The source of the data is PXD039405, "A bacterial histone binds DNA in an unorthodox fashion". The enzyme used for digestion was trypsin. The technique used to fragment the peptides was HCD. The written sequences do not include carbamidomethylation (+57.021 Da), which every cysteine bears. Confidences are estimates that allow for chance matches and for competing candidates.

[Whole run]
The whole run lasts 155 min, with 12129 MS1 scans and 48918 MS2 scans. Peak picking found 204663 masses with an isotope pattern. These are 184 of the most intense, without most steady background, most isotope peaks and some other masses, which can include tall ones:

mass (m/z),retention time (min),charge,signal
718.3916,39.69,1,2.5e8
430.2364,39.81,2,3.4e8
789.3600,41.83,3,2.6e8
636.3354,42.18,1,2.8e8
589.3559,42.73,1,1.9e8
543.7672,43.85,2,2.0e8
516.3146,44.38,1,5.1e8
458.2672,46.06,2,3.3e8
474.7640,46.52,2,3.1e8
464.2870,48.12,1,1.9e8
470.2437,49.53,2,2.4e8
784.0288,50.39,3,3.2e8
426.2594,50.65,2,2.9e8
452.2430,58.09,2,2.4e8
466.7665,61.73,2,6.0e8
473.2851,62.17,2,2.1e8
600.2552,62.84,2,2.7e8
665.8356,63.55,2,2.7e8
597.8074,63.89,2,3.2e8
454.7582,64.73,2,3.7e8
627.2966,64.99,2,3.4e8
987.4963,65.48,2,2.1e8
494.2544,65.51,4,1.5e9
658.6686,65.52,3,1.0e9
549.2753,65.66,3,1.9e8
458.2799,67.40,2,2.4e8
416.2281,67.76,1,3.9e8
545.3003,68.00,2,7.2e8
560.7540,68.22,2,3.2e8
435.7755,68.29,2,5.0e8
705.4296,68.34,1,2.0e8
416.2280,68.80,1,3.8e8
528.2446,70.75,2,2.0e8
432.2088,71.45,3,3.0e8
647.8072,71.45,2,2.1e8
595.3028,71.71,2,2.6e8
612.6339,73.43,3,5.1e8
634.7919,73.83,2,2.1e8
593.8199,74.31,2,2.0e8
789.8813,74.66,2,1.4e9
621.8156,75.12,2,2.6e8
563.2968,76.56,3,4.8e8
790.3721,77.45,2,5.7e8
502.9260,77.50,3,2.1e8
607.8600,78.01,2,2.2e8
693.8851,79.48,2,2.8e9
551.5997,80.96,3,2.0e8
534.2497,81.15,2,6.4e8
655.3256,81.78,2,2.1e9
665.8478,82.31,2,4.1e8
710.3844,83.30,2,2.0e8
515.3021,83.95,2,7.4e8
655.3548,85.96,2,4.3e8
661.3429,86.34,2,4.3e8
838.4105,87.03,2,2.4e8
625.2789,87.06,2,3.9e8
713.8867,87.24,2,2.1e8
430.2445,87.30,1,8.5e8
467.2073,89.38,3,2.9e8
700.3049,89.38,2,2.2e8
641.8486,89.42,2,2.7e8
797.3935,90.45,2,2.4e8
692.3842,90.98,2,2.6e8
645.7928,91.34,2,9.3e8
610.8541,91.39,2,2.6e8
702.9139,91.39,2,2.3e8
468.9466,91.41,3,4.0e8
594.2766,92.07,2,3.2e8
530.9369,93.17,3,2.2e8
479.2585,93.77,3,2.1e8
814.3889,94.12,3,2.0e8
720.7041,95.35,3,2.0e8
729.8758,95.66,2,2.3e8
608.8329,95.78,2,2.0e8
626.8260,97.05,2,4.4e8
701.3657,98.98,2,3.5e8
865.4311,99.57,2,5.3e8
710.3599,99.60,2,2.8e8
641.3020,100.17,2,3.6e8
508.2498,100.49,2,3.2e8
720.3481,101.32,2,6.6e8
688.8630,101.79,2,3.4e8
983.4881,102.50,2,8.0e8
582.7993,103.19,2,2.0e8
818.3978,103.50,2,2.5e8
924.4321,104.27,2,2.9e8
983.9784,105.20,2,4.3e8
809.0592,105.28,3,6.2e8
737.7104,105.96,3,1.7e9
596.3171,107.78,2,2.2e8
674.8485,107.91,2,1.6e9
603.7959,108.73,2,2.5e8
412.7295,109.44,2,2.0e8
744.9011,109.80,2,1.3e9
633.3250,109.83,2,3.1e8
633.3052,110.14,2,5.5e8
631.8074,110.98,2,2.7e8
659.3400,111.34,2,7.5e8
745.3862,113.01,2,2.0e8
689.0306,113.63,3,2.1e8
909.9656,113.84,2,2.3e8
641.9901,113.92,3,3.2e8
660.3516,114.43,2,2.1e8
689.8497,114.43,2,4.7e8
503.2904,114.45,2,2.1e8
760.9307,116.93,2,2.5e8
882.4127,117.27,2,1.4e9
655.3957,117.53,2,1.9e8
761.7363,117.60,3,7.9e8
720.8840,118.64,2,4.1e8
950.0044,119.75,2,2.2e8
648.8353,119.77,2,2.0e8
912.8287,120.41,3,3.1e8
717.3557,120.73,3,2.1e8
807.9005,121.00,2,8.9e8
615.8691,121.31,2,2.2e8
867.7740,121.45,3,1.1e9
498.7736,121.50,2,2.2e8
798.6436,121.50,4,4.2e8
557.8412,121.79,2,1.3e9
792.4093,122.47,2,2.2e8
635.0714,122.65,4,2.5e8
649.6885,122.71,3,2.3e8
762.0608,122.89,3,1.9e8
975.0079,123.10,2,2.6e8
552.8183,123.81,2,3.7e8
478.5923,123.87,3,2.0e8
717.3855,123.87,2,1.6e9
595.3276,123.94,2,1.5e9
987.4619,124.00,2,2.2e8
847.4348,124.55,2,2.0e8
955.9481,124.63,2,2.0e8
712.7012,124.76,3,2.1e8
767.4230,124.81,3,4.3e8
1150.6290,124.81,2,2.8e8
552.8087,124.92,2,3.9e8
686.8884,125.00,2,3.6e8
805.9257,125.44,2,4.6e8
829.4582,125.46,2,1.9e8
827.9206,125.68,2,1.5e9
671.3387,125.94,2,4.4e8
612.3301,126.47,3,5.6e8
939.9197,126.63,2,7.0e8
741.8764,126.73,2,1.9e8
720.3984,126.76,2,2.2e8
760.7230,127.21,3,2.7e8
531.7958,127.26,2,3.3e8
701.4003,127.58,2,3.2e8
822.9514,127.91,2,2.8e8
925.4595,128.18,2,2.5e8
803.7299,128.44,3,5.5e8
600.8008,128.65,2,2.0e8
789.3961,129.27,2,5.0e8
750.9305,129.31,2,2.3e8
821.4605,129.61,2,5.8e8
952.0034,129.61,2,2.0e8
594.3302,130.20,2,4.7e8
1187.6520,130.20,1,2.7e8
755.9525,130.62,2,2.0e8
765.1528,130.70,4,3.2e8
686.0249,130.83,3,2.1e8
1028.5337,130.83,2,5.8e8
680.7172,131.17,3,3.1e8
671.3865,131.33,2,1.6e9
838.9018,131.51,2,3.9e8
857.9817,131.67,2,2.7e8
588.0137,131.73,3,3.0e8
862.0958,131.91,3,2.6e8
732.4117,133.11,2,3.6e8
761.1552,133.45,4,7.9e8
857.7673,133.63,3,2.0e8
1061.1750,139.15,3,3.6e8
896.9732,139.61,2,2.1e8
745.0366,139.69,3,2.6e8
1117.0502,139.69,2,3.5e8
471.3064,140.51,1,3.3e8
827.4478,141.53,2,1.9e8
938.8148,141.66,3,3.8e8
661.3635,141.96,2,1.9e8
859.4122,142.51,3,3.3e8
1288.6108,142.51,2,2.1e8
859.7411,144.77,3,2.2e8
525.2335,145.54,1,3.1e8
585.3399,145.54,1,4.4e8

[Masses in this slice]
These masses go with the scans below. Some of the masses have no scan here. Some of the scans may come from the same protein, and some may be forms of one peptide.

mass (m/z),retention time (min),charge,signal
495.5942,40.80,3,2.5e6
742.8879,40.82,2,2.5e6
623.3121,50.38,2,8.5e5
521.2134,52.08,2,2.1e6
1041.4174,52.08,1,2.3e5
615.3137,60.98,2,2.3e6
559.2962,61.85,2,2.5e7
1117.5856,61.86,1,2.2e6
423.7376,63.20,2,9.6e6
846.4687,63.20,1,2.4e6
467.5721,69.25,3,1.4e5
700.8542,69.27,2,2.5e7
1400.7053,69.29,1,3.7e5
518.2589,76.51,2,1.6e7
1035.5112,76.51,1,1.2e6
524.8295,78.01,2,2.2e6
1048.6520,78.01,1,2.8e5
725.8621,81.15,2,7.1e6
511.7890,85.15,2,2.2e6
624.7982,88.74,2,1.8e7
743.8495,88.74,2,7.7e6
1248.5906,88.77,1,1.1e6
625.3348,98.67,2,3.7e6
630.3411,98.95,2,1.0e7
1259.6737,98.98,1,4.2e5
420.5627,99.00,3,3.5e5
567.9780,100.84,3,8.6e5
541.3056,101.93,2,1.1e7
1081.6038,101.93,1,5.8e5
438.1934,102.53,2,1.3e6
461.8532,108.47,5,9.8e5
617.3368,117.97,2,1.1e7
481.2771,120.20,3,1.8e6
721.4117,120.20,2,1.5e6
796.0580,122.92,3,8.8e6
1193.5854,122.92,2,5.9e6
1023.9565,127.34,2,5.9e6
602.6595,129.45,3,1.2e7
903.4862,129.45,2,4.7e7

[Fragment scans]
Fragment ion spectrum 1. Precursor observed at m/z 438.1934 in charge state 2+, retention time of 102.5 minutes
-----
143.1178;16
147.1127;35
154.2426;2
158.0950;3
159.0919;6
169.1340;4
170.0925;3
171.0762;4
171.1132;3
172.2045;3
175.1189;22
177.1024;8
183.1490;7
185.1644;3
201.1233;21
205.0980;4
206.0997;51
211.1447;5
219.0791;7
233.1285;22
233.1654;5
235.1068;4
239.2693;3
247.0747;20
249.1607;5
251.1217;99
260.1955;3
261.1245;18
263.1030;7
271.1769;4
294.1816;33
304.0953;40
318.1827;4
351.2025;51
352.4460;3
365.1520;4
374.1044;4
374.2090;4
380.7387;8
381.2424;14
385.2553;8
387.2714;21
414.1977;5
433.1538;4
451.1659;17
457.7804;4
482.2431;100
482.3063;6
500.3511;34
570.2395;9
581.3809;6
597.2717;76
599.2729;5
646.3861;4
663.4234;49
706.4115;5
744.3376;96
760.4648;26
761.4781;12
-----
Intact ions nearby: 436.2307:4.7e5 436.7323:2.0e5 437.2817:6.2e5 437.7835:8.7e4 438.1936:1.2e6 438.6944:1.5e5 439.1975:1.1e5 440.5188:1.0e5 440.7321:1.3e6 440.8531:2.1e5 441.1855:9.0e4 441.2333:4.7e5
Fragment matches: 482.2431 y4; 251.1217 a2; 744.3376 y6; 597.2717 y5; 351.2025 y3; 304.0953 internal DMG; 147.1127 y1; 294.1816 y2; 247.0747 internal DM; 451.1659 internal FDMG; 177.1024 internal GF-CO; 219.0791 internal DM-CO; 263.1030 internal FD; 205.0980 internal GF; 235.1068 internal FD-CO
Putative peptide: MFDMGFK
Conf.: 0.99
Source protein: ATP-dependent RNA helicase (rhlB, Q6MHS8)

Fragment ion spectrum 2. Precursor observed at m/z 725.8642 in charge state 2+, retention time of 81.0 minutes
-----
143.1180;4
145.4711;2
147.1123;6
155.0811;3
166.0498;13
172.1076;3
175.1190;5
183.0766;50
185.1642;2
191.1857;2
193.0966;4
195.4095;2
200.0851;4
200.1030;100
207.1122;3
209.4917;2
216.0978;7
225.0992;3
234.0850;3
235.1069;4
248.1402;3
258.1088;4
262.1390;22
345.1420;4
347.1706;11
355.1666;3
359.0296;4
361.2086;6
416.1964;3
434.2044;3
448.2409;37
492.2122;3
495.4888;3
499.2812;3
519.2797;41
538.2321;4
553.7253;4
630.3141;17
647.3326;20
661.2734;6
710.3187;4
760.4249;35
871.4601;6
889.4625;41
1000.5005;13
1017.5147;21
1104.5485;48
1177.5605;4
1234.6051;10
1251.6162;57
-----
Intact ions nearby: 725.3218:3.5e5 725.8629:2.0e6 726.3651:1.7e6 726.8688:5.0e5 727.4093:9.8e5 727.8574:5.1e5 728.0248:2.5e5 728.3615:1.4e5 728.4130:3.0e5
Fragment matches: 200.1030 b2; 1251.6162 y11; 183.0766 b2-NH3; 1104.5485 y10; 889.4625 y8; 519.2797 y5; 448.2409 y4; 760.4249 y7; 262.1390 y2; 1017.5147 y9; 647.3326 y6; 630.3141 y6-NH3; 1000.5005 y9-NH3; 347.1706 b3; 1234.6051 y11-NH3; 216.0978 internal SQ; 147.1123 y1; 871.4601 y8-H2O; 361.2086 y3; 258.1088 internal QE; 235.1069 internal FS; 345.1420 internal SQE; 207.1122 internal FS-CO; 434.2044 b4; 492.2122 internal FSQE; 416.1964 b4-H2O; 172.1076 a2
Putative peptide: AQFSQELQASVDK
Conf.: 0.99
Source protein: Uncharacterized protein (Bd0746, Q6MPU5)

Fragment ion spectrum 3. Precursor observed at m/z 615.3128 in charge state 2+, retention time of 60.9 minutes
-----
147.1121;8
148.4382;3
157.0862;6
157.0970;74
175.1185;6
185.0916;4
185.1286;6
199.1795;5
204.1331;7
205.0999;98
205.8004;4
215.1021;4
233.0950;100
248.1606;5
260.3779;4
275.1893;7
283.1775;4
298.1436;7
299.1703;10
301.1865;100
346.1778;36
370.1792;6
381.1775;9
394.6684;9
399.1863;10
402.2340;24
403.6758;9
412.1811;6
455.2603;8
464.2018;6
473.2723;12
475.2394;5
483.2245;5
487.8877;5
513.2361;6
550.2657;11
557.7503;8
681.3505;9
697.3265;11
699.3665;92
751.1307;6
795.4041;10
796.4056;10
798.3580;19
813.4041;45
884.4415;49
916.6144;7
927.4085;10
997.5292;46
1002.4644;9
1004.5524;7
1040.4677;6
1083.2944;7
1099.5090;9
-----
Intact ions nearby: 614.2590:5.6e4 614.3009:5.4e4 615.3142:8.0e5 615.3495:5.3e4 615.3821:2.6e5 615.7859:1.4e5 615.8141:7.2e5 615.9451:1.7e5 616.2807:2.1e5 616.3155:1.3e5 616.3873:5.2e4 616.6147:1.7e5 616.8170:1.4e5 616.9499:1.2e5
Fragment matches: 301.1865 y3; 233.0950 b2; 205.0999 a2; 699.3665 y7; 884.4415 y9; 997.5292 y10; 813.4041 y8; 346.1778 b3; 402.2340 y4; 473.2723 y5; 796.4056 y8-H2O isotope; 795.4041 y8-H2O; 399.1863 internal PEAT; 299.1703 internal LAN; 681.3505 y7-H2O; 455.2603 y5-H2O; 147.1121 y1; 204.1331 y2; 185.1286 internal LA; 412.1811 internal ANPE; 283.1775 y3-H2O
Putative peptide: TMLANPEATPGK
Conf.: 0.99
Source protein: Uncharacterized protein (Bd0746, Q6MPU5)

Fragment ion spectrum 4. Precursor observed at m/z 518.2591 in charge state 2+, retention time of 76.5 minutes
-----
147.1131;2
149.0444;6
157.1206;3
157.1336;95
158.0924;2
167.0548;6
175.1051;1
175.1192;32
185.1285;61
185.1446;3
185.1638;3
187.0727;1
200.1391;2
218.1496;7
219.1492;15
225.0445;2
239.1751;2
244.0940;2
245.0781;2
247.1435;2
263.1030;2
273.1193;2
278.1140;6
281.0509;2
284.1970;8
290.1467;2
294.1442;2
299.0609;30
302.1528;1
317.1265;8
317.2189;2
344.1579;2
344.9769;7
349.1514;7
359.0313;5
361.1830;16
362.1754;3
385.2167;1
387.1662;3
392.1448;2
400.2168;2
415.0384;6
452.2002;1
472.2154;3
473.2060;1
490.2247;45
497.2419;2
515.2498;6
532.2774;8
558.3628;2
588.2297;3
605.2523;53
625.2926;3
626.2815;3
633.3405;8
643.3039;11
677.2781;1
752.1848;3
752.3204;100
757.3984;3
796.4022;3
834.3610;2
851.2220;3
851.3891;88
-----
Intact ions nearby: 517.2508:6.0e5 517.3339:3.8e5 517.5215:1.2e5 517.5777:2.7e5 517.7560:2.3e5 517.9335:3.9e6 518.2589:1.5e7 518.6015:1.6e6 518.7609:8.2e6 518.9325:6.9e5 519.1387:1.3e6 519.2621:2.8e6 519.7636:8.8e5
Fragment matches: 752.3204 y6; 157.1336 a2; 851.3891 y7; 185.1285 b2; 605.2523 y5; 490.2247 y4; 175.1192 y1; 361.1830 y3; 219.1492 internal VF-CO; 284.1970 b3; 588.2297 y5-NH3; 472.2154 y4-H2O; 273.1193 y2-NH3; 290.1467 y2; 158.0924 y1-NH3; 834.3610 y7-NH3; 263.1030 internal FD; 247.1435 internal VF; 392.1448 internal FDE; 344.1579 y3-NH3; 245.0781 internal DE; 187.0727 internal AD
Putative peptide: AIVFDEADR
Conf.: 0.99
Source protein: ATP-dependent RNA helicase (rhlB, Q6MHS8)

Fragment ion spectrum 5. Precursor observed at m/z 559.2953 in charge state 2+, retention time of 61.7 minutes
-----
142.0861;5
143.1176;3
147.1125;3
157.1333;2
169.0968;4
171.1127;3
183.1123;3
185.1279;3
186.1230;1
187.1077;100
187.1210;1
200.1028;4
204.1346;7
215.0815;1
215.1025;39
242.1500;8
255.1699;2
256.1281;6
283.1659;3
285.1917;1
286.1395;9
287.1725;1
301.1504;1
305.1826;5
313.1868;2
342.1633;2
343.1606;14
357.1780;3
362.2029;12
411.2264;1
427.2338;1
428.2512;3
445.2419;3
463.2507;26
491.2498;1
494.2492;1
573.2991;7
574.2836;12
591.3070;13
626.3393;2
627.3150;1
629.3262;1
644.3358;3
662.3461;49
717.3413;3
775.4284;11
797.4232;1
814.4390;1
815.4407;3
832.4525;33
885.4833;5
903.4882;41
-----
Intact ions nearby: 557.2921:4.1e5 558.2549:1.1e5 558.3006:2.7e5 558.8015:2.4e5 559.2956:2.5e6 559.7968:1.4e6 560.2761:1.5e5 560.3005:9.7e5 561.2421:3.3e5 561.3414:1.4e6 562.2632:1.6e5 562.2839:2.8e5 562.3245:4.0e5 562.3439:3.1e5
Fragment matches: 187.1077 a2; 662.3461 y7; 903.4882 y10; 215.1025 b2; 832.4525 y9; 463.2507 y5; 343.1606 b4; 591.3070 y6; 362.2029 y4; 574.2836 y6-NH3; 775.4284 y8; 286.1395 b3; 242.1500 internal AGL; 204.1346 y2; 573.2991 y6-H2O; 305.1826 y3; 885.4833 y10-H2O; 200.1028 internal AQ; 644.3358 y7-H2O; 143.1176 internal VA-CO; 185.1279 internal LA; 171.1127 internal VA; 445.2419 y5-H2O; 147.1125 y1; 157.1333 internal LA-CO; 313.1868 internal LAQ; 814.4390 y9-H2O; 301.1504 internal AQT; 186.1230 y2-H2O; 287.1725 y3-H2O
Putative peptide: DVAGLAQTGTGK
Conf.: 0.99
Source protein: ATP-dependent RNA helicase (rhlB, Q6MHS8)

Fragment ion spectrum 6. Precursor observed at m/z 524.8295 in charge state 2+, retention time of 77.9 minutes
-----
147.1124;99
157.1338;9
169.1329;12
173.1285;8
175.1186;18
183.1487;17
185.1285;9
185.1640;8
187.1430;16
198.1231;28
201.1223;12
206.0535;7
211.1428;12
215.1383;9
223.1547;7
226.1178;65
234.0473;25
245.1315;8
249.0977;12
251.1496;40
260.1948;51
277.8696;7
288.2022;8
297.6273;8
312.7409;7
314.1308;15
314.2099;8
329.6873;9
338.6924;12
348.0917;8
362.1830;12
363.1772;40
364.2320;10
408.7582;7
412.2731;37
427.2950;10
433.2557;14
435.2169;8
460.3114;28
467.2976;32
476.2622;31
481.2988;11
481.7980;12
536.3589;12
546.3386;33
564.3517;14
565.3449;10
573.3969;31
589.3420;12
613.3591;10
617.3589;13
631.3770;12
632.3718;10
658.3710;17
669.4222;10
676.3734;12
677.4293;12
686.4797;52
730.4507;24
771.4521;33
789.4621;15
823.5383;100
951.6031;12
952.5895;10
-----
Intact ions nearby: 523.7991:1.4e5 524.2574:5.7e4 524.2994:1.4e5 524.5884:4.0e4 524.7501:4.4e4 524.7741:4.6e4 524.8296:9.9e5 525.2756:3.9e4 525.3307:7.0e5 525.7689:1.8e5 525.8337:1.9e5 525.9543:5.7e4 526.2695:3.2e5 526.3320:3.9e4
Fragment matches: 823.5383 y7; 147.1124 y1; 226.1178 b2; 686.4797 y6; 260.1948 y2; 251.1496 internal HL; 363.1772 b3; 412.2731 y7²⁺; 771.4521 b7-H2O; 467.2976 y8-H2O²⁺; 573.3969 y5; 476.2622 b4; 460.3114 y4; 198.1231 a2; 658.3710 b6-H2O; 789.4621 b7; 201.1223 internal LS; 951.6031 y8; 589.3420 b5; 338.6924 b6²⁺; 676.3734 b6; 364.2320 internal HLL; 329.6873 b6-H2O²⁺; 173.1285 internal LS-CO; 223.1547 internal HL-CO
Putative peptide: PQHLLSLLK
Conf.: 0.99
Source protein: ATP-dependent RNA helicase (rhlB, Q6MHS8)

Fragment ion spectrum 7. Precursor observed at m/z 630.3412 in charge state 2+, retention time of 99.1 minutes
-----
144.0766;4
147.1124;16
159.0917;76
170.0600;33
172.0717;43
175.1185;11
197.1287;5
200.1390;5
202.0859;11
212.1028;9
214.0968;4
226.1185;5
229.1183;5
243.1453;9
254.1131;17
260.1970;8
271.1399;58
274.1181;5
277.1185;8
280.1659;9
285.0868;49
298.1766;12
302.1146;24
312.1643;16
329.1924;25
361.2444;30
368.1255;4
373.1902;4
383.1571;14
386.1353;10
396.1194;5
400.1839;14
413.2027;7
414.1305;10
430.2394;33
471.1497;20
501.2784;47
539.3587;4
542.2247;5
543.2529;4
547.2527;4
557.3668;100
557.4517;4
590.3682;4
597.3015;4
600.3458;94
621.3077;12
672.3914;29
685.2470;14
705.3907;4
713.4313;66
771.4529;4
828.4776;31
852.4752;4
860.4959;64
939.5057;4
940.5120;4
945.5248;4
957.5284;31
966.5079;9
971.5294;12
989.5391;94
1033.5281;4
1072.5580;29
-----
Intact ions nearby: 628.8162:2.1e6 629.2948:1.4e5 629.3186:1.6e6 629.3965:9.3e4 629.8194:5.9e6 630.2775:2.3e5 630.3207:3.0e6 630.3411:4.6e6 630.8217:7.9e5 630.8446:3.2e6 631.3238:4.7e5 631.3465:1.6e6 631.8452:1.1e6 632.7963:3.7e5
Fragment matches: 989.5391 y9; 600.3458 y6; 713.4313 y7; 860.4959 y8; 271.1399 b3; 501.2784 y5; 172.0717 b2; 430.2394 y4; 329.1924 y3; 254.1131 b3-NH3; 312.1643 y3-NH3; 400.1839 b4; 383.1571 b4-NH3; 971.5294 y9-H2O; 175.1185 y1; 243.1453 a3; 277.1185 internal EF; 229.1183 internal VE; 144.0766 a2; 547.2527 b5
Putative peptide: NGVEFIVATPGR
Conf.: 0.99
Source protein: ATP-dependent RNA helicase (rhlB, Q6MHS8)

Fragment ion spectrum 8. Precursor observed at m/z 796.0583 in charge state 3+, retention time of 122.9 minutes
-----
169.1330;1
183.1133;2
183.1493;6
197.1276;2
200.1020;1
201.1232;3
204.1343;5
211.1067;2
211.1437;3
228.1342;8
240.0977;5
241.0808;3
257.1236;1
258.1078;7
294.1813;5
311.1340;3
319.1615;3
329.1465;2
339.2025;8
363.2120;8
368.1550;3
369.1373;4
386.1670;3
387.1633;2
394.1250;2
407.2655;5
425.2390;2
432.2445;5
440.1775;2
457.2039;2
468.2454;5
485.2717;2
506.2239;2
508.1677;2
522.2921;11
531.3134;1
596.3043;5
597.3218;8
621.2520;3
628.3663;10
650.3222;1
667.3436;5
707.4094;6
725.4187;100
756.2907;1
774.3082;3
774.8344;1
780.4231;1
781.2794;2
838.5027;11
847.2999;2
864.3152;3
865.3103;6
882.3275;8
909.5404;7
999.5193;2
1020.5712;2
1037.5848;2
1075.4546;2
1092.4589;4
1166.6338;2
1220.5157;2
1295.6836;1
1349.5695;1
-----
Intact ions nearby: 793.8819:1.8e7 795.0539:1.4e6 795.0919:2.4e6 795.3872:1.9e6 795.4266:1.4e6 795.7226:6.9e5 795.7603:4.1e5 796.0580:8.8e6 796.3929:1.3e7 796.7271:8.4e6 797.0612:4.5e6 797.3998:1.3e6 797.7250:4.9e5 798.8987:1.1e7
Fragment matches: 725.4187 y7; 522.2921 internal PPVLD; 838.5027 y8; 628.3663 y6; 228.1342 b2; 339.2025 internal PIQ; 882.3275 b7; 363.2120 y7²⁺; 909.5404 y9; 258.1078 internal QE; 707.4094 y7-H2O; 183.1493 internal PI-CO; 865.3103 b7-NH3; 240.0977 internal QE-H2O; 294.1813 internal PPV; 596.3043 internal PIQEQ; 407.2655 internal IPPV; 667.3436 internal PIQEQA; 204.1343 y2; 432.2445 y4; 468.2454 internal PIQE; 1092.4589 b9; 211.1437 internal PI; 386.1670 internal QEQ; 621.2520 b5; 864.3152 b7-H2O; 368.1550 internal QEQ-H2O; 319.1615 y3; 311.1340 internal EQA-H2O; 1020.5712 y10-NH3; 1166.6338 y11; 329.1465 internal EQA; 781.2794 b6; 1220.5157 b10; 457.2039 internal QEQA; 425.2390 internal PVLD; 211.1067 b2-NH3; 506.2239 b4; 508.1677 internal NYDD; 197.1276 internal PV; 394.1250 internal YDD; 531.3134 y5; 1349.5695 b11; 200.1020 internal QA; 169.1330 internal PV-CO
Putative peptide: LNYDDCTPIQEQAIPPVLDGK
Conf.: 0.99
Source protein: ATP-dependent RNA helicase (rhlB, Q6MHS8)

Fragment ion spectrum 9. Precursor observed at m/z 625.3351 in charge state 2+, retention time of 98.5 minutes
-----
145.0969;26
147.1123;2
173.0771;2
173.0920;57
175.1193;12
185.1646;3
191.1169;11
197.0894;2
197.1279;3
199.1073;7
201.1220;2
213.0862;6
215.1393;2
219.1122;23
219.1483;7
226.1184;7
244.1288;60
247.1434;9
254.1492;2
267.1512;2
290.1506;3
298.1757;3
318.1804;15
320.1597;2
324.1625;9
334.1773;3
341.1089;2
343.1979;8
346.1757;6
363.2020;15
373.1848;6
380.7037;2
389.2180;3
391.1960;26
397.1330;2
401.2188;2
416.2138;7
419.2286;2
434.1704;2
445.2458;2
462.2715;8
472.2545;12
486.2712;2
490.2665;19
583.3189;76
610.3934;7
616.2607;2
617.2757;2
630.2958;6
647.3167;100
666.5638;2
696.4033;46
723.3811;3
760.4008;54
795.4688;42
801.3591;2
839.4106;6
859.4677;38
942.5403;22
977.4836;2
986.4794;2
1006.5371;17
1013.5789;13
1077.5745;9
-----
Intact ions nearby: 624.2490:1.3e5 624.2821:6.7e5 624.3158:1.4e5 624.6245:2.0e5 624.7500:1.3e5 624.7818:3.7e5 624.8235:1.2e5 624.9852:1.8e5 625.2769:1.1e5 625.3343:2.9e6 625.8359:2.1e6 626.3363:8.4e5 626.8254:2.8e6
Fragment matches: 647.3167 y5; 583.3189 y5-CH4SO; 244.1288 b3; 173.0920 b2; 760.4008 y6; 696.4033 y6-CH4SO; 795.4688 y7-CH4SO; 859.4677 y7; 145.0969 a2; 391.1960 b4; 219.1122 internal AF; 942.5403 y8-CH4SO; 490.2665 b5; 1006.5371 y8; 363.2020 a4; 318.1804 internal AFV; 1013.5789 y9-CH4SO; 175.1193 y1; 472.2545 b5-H2O; 191.1169 internal AF-CO; 1077.5745 y9; 324.1625 y5²⁺; 247.1434 internal FV; 462.2715 a5; 226.1184 b3-H2O; 219.1483 internal FV-CO; 373.1848 b4-H2O; 630.2958 y5-NH3; 389.2180 internal AAFV; 197.1279 internal PV; 290.1506 internal AAF; 434.1704 y3-NH3; 380.7037 y6²⁺
Putative peptide: TAAFVIPVM(+15.99)ER
Conf.: 0.99
Source protein: ATP-dependent RNA helicase (rhlB, Q6MHS8)

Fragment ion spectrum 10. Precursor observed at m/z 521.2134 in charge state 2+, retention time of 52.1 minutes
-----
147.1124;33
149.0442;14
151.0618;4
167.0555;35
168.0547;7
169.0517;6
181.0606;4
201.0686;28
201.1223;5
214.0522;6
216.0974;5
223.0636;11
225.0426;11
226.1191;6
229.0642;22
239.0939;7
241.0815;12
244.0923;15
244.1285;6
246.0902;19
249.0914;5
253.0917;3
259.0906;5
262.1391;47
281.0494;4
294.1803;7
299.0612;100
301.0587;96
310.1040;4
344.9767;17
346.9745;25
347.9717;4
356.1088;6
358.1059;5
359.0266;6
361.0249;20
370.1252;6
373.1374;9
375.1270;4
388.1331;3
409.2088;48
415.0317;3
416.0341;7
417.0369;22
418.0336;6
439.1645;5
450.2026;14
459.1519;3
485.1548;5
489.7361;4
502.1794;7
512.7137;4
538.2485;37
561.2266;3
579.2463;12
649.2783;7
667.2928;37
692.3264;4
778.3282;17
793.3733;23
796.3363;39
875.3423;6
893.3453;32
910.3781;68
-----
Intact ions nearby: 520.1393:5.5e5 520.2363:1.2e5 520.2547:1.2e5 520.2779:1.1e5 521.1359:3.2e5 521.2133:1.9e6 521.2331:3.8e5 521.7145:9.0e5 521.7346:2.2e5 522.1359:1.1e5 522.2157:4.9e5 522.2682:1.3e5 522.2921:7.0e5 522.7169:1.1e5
Fragment matches: 910.3781 y7; 409.2088 y3; 262.1391 y2; 796.3363 y6; 667.2928 y5; 538.2485 y4; 147.1124 y1; 893.3453 y7-NH3; 229.0642 b2-NH3; 246.0902 b2; 778.3282 y6-H2O; 244.0923 internal NE; 241.0815 internal EE-H2O; 373.1374 internal NEE; 502.1794 internal NEEE; 649.2783 y5-H2O; 370.1252 internal EEE-H2O; 244.1285 y2-H2O; 259.0906 internal EE; 358.1059 b3-NH3; 216.0974 internal NE-CO; 388.1331 internal EEE
Putative peptide: MNEEEFDK
Conf.: 0.99
Source protein: Uncharacterized protein (Bd0746, Q6MPU5)

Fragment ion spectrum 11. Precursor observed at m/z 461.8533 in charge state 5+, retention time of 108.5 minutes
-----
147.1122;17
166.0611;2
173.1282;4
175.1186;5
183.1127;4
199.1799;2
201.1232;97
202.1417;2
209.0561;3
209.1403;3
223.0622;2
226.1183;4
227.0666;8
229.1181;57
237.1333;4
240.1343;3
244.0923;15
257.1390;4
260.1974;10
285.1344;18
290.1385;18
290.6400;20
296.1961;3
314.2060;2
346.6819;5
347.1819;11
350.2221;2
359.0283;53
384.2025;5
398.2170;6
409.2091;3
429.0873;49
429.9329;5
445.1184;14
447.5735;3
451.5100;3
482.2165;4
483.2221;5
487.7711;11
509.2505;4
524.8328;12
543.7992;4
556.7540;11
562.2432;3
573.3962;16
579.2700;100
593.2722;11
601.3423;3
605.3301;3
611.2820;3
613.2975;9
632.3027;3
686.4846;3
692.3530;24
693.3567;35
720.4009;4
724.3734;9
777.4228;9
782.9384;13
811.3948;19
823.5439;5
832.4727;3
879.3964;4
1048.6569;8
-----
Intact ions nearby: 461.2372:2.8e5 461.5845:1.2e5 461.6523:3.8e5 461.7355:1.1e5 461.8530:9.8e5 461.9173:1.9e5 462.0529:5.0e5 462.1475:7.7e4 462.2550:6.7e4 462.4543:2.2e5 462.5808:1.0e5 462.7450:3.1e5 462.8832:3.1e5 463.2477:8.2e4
Fragment matches: 147.1122 y1; 573.3962 y5; 244.0923 b2; 782.9384 y14²⁺; 524.8328 y9²⁺; 260.1974 y2; 227.0666 b2-NH3; 1048.6569 y9; 823.5439 y7; 686.4846 y6; 832.4727 y15²⁺; 350.2221 y9³⁺
Putative peptide: DQIFHVGSDEKPQHLLSLLK at M+1
Conf.: 0.90
Source protein: ATP-dependent RNA helicase (rhlB, Q6MHS8)

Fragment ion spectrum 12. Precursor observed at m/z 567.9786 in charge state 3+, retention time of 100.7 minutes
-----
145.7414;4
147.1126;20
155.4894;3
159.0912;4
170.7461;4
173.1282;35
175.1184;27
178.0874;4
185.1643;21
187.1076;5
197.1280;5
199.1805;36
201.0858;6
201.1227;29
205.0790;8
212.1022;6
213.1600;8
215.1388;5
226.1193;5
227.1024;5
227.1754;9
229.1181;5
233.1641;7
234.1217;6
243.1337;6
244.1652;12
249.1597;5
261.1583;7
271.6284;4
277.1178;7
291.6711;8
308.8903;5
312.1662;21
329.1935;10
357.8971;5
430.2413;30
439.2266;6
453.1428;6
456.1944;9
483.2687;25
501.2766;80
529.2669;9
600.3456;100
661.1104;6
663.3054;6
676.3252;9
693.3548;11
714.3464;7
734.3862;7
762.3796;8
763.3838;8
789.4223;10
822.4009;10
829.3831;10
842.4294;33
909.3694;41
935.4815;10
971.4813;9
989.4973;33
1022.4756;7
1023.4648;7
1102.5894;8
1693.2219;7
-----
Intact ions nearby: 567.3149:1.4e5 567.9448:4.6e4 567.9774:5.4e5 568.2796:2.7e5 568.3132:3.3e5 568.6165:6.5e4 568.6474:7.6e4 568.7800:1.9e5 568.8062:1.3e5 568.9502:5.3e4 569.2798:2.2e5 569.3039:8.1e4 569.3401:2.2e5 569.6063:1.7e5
Compared with scan 7, the neutral mass is about 442.25 Da heavier. Recurring here: that scan's y1, y3, y4, y5 and y6. Moved by the same mass: scan 7's b4 to 842.4294 (b8 here), b5 to 989.4973 (b9 here).
Fragment matches: 600.3456 y6; 501.2766 y5; 989.4973 b9; 842.4294 b8; 430.2413 y4; 201.1227 internal VE-CO; 175.1184 y1; 483.2687 y5-H2O; 185.1643 internal IV-CO; 312.1662 y3-NH3; 329.1935 y3; 971.4813 b9-H2O; 213.1600 internal IV; 1102.5894 b10; 291.6711 y6-H2O²⁺; 261.1583 internal FI; 233.1641 internal FI-CO; 277.1178 internal EF; 201.0858 b2; 229.1181 internal VE
Putative peptide: EALKN(+0.98)GVEFIVATPGR
Conf.: 0.90
Source protein: ATP-dependent RNA helicase (rhlB, Q6MHS8)

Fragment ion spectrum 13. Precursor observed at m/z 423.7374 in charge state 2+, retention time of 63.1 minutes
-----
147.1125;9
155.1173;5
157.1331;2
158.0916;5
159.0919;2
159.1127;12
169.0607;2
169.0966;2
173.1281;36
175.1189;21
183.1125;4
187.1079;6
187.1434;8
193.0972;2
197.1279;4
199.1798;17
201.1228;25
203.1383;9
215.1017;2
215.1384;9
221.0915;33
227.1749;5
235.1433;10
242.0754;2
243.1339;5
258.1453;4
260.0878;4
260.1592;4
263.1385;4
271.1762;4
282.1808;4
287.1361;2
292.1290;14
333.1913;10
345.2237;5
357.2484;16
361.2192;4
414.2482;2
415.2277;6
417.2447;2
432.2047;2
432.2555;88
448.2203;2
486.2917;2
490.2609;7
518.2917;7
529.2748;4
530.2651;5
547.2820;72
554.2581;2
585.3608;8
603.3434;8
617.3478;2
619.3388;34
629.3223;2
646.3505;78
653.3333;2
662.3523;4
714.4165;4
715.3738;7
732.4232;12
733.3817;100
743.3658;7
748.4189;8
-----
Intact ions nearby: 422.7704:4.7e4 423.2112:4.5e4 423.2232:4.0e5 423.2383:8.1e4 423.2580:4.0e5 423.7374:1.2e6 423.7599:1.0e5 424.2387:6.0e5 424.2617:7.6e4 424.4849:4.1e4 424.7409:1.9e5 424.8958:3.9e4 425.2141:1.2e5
Fragment matches: 733.3817 y7; 432.2555 y4; 646.3505 y6; 547.2820 y5; 173.1281 a2; 201.1228 b2; 175.1189 y1; 159.1127 internal SV-CO; 715.3738 y7-H2O; 415.2277 precursor-NH3²⁺; 187.1079 internal SV; 158.0916 y1-NH3; 345.2237 y3; 258.1453 internal SGL; 282.1808 b3-H2O; 529.2748 y5-H2O; 260.0878 internal DSG; 271.1762 y2-NH3; 183.1125 b2-H2O; 215.1017 internal VD; 629.3223 y6-NH3; 169.0966 internal SV-H2O; 414.2482 y4-H2O; 242.0754 internal DSG-H2O
Putative peptide: LSVDSGLR
Conf.: 0.99
Source protein: ATP-dependent RNA helicase (rhlB, Q6MHS8)
Likely co-fragmented peptide: VYVEPLK/2 at m/z 424.25, with 147.1125 y1; 263.1385 b2; 357.2484 y3; 486.2917 y4; 585.3608 y5; 748.4189 y6

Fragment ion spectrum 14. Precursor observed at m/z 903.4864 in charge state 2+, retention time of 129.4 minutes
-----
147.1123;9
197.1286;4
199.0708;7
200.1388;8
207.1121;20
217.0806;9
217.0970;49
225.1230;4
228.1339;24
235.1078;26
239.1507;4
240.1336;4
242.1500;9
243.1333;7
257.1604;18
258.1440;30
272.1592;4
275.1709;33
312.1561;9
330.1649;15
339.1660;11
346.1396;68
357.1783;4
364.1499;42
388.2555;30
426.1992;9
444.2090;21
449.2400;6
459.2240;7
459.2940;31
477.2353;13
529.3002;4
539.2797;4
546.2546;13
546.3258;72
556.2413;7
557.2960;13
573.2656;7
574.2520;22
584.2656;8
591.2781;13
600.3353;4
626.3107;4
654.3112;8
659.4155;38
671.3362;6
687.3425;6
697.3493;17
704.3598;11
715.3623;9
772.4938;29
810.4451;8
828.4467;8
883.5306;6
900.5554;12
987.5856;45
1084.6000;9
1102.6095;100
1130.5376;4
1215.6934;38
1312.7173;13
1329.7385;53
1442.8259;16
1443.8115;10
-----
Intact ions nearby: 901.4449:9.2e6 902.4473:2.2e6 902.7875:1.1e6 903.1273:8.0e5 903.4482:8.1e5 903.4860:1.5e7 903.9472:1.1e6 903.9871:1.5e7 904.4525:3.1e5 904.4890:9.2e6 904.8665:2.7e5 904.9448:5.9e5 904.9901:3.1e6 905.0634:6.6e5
Fragment matches: 1102.6095 y10; 546.3258 y5; 346.1396 b3-H2O; 1329.7385 y12; 217.0970 b2-H2O; 987.5856 y9; 364.1499 b3; 659.4155 y6; 1215.6934 y11; 275.1709 y2; 459.2940 y4; 258.1440 y2-NH3; 388.2555 y3; 772.4938 y7; 235.1078 b2; 228.1339 internal LN; 574.2520 b5-NH3; 444.2090 internal SELN; 207.1121 a2; 257.1604 y2-H2O; 1442.8259 y13; 330.1649 internal SEL; 477.2353 b4; 591.2781 b5; 1312.7173 y12-NH3; 900.5554 y8; 704.3598 b6; 339.1660 internal ELN-H2O; 242.1500 internal QL; 147.1123 y1; 312.1561 internal SEL-H2O; 1084.6000 y10-H2O; 217.0806 internal SE; 200.1388 internal LN-CO; 459.2240 b4-H2O; 243.1333 internal EL; 199.0708 internal SE-H2O; 573.2656 b5-H2O; 687.3425 b6-NH3; 883.5306 y8-NH3; 449.2400 a4; 225.1230 internal EL-H2O; 357.1783 internal ELN; 1130.5376 b10-NH3; 529.3002 y5-NH3; 272.1592 internal LSA
Putative peptide: FSELNLDSQLLSAIQK
Conf.: 0.99
Source protein: ATP-dependent RNA helicase (rhlB, Q6MHS8)

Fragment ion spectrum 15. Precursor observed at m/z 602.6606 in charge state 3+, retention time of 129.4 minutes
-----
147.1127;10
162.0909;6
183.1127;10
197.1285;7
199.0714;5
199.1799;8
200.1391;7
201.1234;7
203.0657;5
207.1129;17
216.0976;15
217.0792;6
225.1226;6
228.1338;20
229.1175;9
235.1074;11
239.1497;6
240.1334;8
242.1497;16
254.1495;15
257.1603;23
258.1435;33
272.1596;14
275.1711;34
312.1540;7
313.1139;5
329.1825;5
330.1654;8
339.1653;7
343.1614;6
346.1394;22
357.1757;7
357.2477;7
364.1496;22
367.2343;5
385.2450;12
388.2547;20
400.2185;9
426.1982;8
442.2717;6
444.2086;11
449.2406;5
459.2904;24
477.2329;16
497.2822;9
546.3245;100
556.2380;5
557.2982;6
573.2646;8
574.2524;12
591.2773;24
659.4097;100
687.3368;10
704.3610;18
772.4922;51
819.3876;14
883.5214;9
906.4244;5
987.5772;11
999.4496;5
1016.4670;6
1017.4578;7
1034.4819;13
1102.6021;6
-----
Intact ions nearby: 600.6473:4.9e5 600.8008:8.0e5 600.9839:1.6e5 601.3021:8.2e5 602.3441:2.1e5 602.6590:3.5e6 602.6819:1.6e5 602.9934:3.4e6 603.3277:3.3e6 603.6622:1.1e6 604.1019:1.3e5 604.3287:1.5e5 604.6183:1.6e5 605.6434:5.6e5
Same neutral mass as scan 14, in a different charge state and at about the same time. Shared peaks include scan 14's y2, y3, y4, y5, y6, y7, y9 and y10.
Fragment matches: 546.3245 y5; 659.4097 y6; 772.4922 y7; 275.1711 y2; 258.1435 y2-NH3; 459.2904 y4; 591.2773 b5; 257.1603 y2-H2O; 364.1496 b3; 346.1394 b3-H2O; 388.2547 y3; 228.1338 internal LN; 704.3610 b6; 207.1129 a2; 242.1497 internal QL; 477.2329 b4; 254.1495 internal LSA-H2O; 216.0976 internal SQ; 272.1596 internal LSA; 819.3876 b7; 1034.4819 b9; 574.2524 b5-NH3; 385.2450 internal LLSA; 235.1074 b2; 444.2086 internal SELN; 987.5772 y9; 687.3368 b6-NH3; 183.1127 internal LS-H2O; 147.1127 y1; 883.5214 y8-NH3; 229.1175 internal LD; 400.2185 internal SAIQ; 330.1654 internal SEL; 573.2646 b5-H2O; 201.1234 internal LS; 200.1391 internal LN-CO; 1017.4578 b9-NH3; 339.1653 internal ELN-H2O; 312.1540 internal SEL-H2O; 357.1757 internal ELN; 1016.4670 b9-H2O; 343.1614 internal NLD; 1102.6021 y10; 906.4244 b8; 449.2406 a4; 329.1825 internal SQL; 203.0657 internal DS
Putative peptide: FSELNLDSQLLSAIQK
Conf.: 0.99
Source protein: ATP-dependent RNA helicase (rhlB, Q6MHS8)

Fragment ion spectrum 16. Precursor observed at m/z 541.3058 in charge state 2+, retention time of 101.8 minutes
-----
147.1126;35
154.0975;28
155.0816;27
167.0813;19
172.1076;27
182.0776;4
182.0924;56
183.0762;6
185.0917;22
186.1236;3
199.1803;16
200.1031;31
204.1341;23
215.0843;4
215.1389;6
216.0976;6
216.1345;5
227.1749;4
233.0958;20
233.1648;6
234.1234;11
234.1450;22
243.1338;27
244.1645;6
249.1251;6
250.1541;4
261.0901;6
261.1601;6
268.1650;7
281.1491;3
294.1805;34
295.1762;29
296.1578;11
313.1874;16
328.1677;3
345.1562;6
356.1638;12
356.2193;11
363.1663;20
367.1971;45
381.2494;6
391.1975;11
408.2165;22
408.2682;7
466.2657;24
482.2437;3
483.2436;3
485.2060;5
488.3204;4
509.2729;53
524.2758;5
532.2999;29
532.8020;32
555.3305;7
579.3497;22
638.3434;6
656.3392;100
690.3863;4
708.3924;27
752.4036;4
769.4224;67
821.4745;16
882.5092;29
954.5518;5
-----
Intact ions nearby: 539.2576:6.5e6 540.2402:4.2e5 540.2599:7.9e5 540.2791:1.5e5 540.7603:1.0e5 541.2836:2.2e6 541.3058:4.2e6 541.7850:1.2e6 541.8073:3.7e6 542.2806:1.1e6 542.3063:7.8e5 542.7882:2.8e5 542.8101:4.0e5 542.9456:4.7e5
Fragment matches: 656.3392 y5; 769.4224 y6; 182.0924 b2-H2O; 509.2729 y4; 147.1126 y1; 294.1805 y2; 532.8020 precursor-H2O²⁺ isotope; 200.1031 b2; 532.2999 precursor-H2O²⁺; 882.5092 y7; 295.1762 b3-H2O; 172.1076 a2; 363.1663 internal FTN; 199.1803 internal II-CO; 313.1874 b3; 391.1975 y3-NH3; 296.1578 b3-NH3; 555.3305 b5-H2O; 233.1648 internal IF-CO; 261.1601 internal IF; 216.0976 internal TN; 345.1562 internal FTN-H2O; 249.1251 internal FT; 183.0762 b2-NH3; 227.1749 internal II; 752.4036 y6-NH3
Putative peptide: QAIIFTNFK
Conf.: 0.99
Source protein: ATP-dependent RNA helicase (rhlB, Q6MHS8)
Likely co-fragmented peptide: EMLEIVYGK/2 at m/z 541.28, with 204.1341 y2; 261.0901 b2; 367.1971 y3; 466.2657 y4; 579.3497 y5; 708.3924 y6; 821.4745 y7

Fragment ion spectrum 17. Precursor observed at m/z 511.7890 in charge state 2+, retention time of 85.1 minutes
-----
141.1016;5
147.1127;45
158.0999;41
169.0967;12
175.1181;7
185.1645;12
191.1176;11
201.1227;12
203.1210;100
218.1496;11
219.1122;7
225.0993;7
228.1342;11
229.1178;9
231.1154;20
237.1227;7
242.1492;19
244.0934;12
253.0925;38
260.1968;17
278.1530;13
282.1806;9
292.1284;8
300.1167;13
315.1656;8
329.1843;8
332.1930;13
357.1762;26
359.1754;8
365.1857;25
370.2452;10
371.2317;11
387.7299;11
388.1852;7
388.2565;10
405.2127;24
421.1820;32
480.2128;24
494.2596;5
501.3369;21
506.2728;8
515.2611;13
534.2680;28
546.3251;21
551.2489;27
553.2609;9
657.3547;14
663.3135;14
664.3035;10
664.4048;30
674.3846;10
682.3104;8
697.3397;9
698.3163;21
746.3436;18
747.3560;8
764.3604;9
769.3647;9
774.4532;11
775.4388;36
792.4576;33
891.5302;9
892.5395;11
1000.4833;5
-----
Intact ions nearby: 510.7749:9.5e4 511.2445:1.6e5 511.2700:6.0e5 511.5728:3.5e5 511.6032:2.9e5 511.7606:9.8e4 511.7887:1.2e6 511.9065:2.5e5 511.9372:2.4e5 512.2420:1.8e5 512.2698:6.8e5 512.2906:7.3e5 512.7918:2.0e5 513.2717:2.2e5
Fragment matches: 203.1210 a2; 147.1127 y1; 775.4388 y6-NH3; 792.4576 y6; 664.4048 y5; 405.2127 internal QYL; 501.3369 y4; 231.1154 b2; 746.3436 b6-NH3; 260.1968 y2; 371.2317 y3-NH3; 388.2565 y3; 370.2452 y3-H2O; 891.5302 y7; 359.1754 b3
Putative peptide: MVQYLQIK
Conf.: 0.99
Source protein: Uncharacterized protein (Bd0746, Q6MPU5)

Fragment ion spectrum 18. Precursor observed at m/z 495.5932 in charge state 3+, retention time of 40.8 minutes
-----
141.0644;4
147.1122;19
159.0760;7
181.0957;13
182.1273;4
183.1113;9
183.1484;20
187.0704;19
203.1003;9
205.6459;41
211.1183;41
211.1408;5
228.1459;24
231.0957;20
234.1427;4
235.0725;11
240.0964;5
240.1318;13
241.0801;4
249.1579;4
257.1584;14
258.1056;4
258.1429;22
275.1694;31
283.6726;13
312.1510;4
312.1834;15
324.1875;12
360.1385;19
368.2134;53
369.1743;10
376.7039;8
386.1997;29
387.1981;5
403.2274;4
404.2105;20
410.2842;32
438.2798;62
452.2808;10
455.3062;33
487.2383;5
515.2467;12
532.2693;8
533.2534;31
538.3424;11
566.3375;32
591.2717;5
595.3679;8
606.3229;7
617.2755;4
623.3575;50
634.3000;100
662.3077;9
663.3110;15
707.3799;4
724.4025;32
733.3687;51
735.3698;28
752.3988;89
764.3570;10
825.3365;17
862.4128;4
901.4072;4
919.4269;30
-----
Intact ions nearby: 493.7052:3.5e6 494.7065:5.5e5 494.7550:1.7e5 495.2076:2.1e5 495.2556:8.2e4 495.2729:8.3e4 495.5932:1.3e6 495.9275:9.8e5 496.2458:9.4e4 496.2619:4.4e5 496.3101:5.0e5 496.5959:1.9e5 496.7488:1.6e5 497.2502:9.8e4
Fragment matches: 634.3000 y5; 752.3988 b7; 438.2798 b4; 733.3687 y6; 623.3575 b6; 211.1183 b2-NH3; 410.2842 a4; 724.4025 a7; 566.3375 b5; 275.1694 y2; 533.2534 y4; 919.4269 y8; 386.1997 y3-H2O; 735.3698 b7-NH3; 228.1459 b2; 258.1429 y2-NH3; 231.0957 internal TE; 183.1484 internal PI-CO; 404.2105 y3; 187.0704 internal GE; 147.1122 y1; 360.1385 internal TEE; 312.1834 b6²⁺; 257.1584 y2-H2O; 283.6726 b5²⁺; 515.2467 y4-H2O; 538.3424 a5; 203.1003 internal TE-CO; 595.3679 a6; 376.7039 b7²⁺; 159.0760 internal GE-CO; 240.0964 internal EQ-H2O; 211.1408 internal PI; 258.1056 internal EQ; 862.4128 y7; 617.2755 y5-NH3
Putative peptide: ARPIQGEVTEEQK
Conf.: 0.99
Source protein: ATP-dependent RNA helicase (rhlB, Q6MHS8)

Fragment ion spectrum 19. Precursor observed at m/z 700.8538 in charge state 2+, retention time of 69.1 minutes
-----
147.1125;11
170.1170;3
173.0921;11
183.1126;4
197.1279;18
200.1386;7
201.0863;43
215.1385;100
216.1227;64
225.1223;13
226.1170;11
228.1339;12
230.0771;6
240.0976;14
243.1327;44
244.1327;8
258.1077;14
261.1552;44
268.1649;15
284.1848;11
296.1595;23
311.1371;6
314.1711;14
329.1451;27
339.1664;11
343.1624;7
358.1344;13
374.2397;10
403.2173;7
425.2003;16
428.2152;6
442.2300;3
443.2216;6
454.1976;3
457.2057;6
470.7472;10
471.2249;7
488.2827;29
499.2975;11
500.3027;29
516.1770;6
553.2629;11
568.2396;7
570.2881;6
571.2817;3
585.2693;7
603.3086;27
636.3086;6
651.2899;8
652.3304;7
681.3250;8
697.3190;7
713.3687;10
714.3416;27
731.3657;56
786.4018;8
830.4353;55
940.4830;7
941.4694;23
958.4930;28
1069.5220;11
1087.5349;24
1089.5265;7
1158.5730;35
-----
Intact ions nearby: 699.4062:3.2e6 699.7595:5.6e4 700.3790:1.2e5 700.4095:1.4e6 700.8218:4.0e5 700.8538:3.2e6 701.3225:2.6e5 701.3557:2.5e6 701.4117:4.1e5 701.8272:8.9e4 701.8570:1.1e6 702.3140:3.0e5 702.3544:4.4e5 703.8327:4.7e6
Fragment matches: 215.1385 a2; 731.3657 y6; 830.4353 y7; 243.1327 b2; 261.1552 y2; 201.0863 internal AE; 1158.5730 y10; 488.2827 y4; 958.4930 y8; 329.1451 internal AEQ; 714.3416 y6-NH3; 603.3086 y5; 1087.5349 y9; 296.1595 b3-H2O; 941.4694 y8-NH3; 425.2003 b4-H2O; 240.0976 internal EQ-H2O; 314.1711 b3; 258.1077 internal EQ; 358.1344 internal QDN; 225.1223 b2-H2O; 228.1339 internal QV; 147.1125 y1; 1069.5220 y9-H2O; 553.2629 b5-H2O; 173.0921 internal AE-CO; 374.2397 y3; 470.7472 y8-H2O²⁺; 652.3304 b6-H2O; 940.4830 y8-H2O; 200.1386 internal QV-CO; 343.1624 internal VQD; 457.2057 internal VQDN; 428.2152 internal AEQV; 230.0771 internal DN; 311.1371 internal AEQ-H2O; 442.2300 internal LAEQ
Putative peptide: ELAEQVQDNINK
Conf.: 0.99
Source protein: ATP-dependent RNA helicase (rhlB, Q6MHS8)

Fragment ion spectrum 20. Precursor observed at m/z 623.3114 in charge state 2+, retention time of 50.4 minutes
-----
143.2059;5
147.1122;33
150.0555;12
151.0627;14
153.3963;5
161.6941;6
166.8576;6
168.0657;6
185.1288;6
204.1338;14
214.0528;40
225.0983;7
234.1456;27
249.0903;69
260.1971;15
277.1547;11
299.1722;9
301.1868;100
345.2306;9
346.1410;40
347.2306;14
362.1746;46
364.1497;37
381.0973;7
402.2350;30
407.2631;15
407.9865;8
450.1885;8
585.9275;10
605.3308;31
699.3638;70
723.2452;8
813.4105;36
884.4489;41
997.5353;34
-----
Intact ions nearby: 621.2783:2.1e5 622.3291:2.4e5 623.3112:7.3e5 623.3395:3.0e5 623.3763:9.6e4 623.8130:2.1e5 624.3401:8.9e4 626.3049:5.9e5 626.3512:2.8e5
Against scan 3, this peptide measures about 16.00 Da heavier. The peaks in common include that scan's y1, y2, y3, y4, y7, y8, y9 and y10. Moved by the same mass: scan 3's b2 to 249.0903, b3 to 362.1746.
Fragment matches: 301.1868 y3; 699.3638 y7; 249.0903 b2; 362.1746 b3; 884.4489 y9; 813.4105 y8; 997.5353 y10; 147.1122 y1; 402.2350 y4; 204.1338 y2; 299.1722 internal LAN; 185.1288 internal LA
Putative peptide: TM(+15.99)LANPEATPGK
Conf.: 0.99
Source protein: Uncharacterized protein (Bd0746, Q6MPU5)

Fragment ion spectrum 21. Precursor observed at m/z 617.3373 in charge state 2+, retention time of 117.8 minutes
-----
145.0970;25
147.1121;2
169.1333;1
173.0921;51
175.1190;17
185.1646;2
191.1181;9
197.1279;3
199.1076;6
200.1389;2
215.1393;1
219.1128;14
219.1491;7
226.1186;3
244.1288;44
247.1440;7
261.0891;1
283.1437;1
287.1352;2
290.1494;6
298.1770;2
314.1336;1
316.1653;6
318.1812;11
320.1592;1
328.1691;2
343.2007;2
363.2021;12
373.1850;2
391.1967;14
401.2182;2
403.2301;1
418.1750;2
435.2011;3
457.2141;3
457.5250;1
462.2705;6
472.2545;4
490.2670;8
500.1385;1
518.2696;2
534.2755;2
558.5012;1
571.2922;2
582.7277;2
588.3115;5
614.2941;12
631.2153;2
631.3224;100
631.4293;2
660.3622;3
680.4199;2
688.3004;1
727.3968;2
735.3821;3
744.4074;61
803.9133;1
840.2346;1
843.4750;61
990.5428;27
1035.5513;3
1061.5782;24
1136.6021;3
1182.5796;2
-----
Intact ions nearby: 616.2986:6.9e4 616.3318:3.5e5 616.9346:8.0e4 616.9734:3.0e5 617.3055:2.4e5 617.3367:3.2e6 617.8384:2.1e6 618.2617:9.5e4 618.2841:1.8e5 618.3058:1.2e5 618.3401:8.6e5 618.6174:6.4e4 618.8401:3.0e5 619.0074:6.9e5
Compared with scan 9, the neutral mass is about 16.00 Da lighter. Recurring here: that scan's b2, b3, b4, b5 and y1. Moved by the same mass, divided by the ion's charge: scan 9's y5 to 631.3224, y5²⁺ to 316.1653, y6 to 744.4074, y7 to 843.4750, y8 to 990.5428.
Fragment matches: 631.3224 y5; 843.4750 y7; 744.4074 y6; 173.0921 b2; 244.1288 b3; 990.5428 y8; 145.0970 a2; 1061.5782 y9; 175.1190 y1; 219.1128 internal AF; 391.1967 b4; 363.2021 a4; 614.2941 y5-NH3; 318.1812 internal AFV; 191.1181 internal AF-CO; 490.2670 b5; 247.1440 internal FV; 219.1491 internal FV-CO; 290.1494 internal AAF; 462.2705 a5; 316.1653 y5²⁺; 472.2545 b5-H2O; 457.2141 internal PVME; 226.1186 b3-H2O; 435.2011 y3; 197.1279 internal PV; 534.2755 y4; 287.1352 y2-NH3; 418.1750 y3-NH3; 328.1691 internal PVM; 373.1850 b4-H2O; 261.0891 internal ME; 169.1333 internal PV-CO
Putative peptide: TAAFVIPVMER
Conf.: 0.99
Source protein: ATP-dependent RNA helicase (rhlB, Q6MHS8)

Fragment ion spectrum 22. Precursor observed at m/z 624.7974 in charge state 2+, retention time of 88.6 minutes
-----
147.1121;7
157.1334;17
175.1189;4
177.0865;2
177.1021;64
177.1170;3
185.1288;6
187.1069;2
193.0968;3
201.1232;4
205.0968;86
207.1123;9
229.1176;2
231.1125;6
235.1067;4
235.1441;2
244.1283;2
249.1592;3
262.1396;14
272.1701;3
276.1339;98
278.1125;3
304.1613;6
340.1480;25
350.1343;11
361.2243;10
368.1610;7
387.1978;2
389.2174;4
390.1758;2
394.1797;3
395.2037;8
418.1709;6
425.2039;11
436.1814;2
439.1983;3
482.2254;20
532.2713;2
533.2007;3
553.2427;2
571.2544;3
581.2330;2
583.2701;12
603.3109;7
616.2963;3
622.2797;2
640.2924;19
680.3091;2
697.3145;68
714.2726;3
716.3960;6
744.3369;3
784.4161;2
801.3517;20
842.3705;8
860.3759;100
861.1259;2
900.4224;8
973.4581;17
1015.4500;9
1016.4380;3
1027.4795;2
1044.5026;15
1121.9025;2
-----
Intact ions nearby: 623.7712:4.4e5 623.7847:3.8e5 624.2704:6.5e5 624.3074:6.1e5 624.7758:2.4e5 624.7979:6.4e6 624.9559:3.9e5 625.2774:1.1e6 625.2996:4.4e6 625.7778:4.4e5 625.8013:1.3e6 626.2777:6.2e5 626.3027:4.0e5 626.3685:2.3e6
Fragment matches: 860.3759 y8; 276.1339 b3; 205.0968 b2; 697.3145 y7; 177.1021 a2; 482.2254 y4; 640.2924 y6; 157.1334 internal AI-CO; 973.4581 y9; 1044.5026 y10; 262.1396 y2; 583.2701 y5; 425.2039 y3; 361.2243 a4; 842.3705 y8-H2O; 147.1121 y1; 185.1288 internal AI; 389.2174 b4; 278.1125 internal YGG; 244.1283 y2-H2O; 622.2797 y6-H2O; 1027.4795 y10-NH3
Putative peptide: GFAIYGGTGYDK
Conf.: 0.99
Source protein: ATP-dependent RNA helicase (rhlB, Q6MHS8)

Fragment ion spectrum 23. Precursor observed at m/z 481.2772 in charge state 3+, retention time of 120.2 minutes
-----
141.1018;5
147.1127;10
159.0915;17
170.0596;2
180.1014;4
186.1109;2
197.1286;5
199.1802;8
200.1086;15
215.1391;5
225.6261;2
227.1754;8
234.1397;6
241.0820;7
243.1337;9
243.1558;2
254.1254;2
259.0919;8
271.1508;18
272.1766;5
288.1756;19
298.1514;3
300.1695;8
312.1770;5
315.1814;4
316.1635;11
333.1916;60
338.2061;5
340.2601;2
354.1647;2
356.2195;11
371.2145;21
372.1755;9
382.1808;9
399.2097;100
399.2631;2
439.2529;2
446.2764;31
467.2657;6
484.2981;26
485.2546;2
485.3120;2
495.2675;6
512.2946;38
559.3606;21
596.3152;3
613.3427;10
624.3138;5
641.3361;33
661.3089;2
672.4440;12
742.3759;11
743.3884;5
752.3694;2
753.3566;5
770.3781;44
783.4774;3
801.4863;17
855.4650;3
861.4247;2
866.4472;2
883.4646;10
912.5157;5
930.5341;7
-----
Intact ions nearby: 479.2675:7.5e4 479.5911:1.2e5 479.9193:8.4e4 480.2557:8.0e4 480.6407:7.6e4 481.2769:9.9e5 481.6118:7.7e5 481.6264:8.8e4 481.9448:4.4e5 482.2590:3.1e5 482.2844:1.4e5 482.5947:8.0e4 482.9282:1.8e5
Fragment matches: 399.2097 b3; 333.1916 y2; 770.3781 b6; 512.2946 b4; 641.3361 b5; 446.2764 y3; 484.2981 a4; 371.2145 a3; 559.3606 y4; 271.1508 b2; 801.4863 y6; 159.0915 immonium W; 200.1086 b3²⁺; 672.4440 y5; 316.1635 y2-NH3; 356.2195 internal ELL; 147.1127 y1; 883.4646 b7; 613.3427 a5; 243.1337 internal LE; 372.1755 internal LEE; 382.1808 b3-NH3; 199.1802 internal LL-CO; 259.0919 internal EE; 300.1695 internal IW; 227.1754 internal LL; 930.5341 y7; 241.0820 internal EE-H2O; 495.2675 b4-NH3; 272.1766 internal IW-CO; 215.1391 internal LE-CO; 912.5157 y7-H2O; 753.3566 b6-NH3; 624.3138 b5-NH3; 338.2061 internal ELL-H2O; 315.1814 y2-H2O; 783.4774 y6-H2O; 855.4650 a7; 254.1254 b2-NH3; 340.2601 internal LLI; 354.1647 internal LEE-H2O; 243.1558 a2; 752.3694 b6-H2O
Putative peptide: RNQLEELLIWK
Conf.: 0.99
Source protein: Uncharacterized protein (Bd0746, Q6MPU5)

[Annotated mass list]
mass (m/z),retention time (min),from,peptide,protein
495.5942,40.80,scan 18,ARPIQGEVTEEQK,rhlB
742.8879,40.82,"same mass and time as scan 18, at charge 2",ARPIQGEVTEEQK,rhlB
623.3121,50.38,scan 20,TM(+15.99)LANPEATPGK,Uncharacterized protein (Q6MPU5)
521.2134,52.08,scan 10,MNEEEFDK,Uncharacterized protein (Q6MPU5)
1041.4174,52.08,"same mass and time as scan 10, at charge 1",MNEEEFDK,Uncharacterized protein (Q6MPU5)
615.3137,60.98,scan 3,TMLANPEATPGK,Uncharacterized protein (Q6MPU5)
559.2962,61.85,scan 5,DVAGLAQTGTGK,rhlB
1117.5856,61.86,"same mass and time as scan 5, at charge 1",DVAGLAQTGTGK,rhlB
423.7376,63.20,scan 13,LSVDSGLR,rhlB
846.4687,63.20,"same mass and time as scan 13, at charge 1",LSVDSGLR,rhlB
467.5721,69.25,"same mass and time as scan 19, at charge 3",ELAEQVQDNINK,rhlB
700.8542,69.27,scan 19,ELAEQVQDNINK,rhlB
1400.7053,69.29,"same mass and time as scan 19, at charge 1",ELAEQVQDNINK,rhlB
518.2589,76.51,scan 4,AIVFDEADR,rhlB
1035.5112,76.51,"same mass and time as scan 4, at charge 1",AIVFDEADR,rhlB
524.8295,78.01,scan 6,PQHLLSLLK,rhlB
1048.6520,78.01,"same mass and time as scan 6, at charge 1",PQHLLSLLK,rhlB
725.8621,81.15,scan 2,AQFSQELQASVDK,Uncharacterized protein (Q6MPU5)
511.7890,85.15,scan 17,MVQYLQIK,Uncharacterized protein (Q6MPU5)
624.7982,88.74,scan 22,GFAIYGGTGYDK,rhlB
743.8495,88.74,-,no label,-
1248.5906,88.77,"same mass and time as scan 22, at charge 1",GFAIYGGTGYDK,rhlB
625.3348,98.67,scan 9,TAAFVIPVM(+15.99)ER,rhlB
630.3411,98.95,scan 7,NGVEFIVATPGR,rhlB
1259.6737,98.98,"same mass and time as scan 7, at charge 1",NGVEFIVATPGR,rhlB
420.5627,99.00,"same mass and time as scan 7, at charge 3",NGVEFIVATPGR,rhlB
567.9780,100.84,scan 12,EALKN(+0.98)GVEFIVATPGR,rhlB
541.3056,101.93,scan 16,QAIIFTNFK,rhlB
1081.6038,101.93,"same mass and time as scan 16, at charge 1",QAIIFTNFK,rhlB
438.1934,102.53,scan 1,MFDMGFK,rhlB
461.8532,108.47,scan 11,DQIFHVGSDEKPQHLLSLLK at M+1,rhlB
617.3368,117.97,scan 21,TAAFVIPVMER,rhlB
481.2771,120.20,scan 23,RNQLEELLIWK,Uncharacterized protein (Q6MPU5)
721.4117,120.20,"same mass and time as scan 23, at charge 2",RNQLEELLIWK,Uncharacterized protein (Q6MPU5)
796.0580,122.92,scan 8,LNYDDCTPIQEQAIPPVLDGK,rhlB
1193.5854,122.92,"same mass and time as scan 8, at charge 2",LNYDDCTPIQEQAIPPVLDGK,rhlB
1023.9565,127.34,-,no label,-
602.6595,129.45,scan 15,FSELNLDSQLLSAIQK,rhlB
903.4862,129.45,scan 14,FSELNLDSQLLSAIQK,rhlB

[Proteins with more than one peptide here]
- Scans 1, 4, 5, 6, 7, 8, 9, 11, 12, 13, 14, 15, 16, 18, 19, 21 and 22: 15 peptides of ATP-dependent RNA helicase (rhlB, Q6MHS8). These scans cover residues 3-62, 66-78, 103-134, 137-152, 169-184, 239-258 and 264-272 of its 549 residues.
- Scans 2, 3, 10, 17, 20 and 23: 5 peptides of Uncharacterized protein (Bd0746, Q6MPU5). These scans cover residues 27-37, 64-76, 103-110, 120-127 and 136-147 of its 161 residues.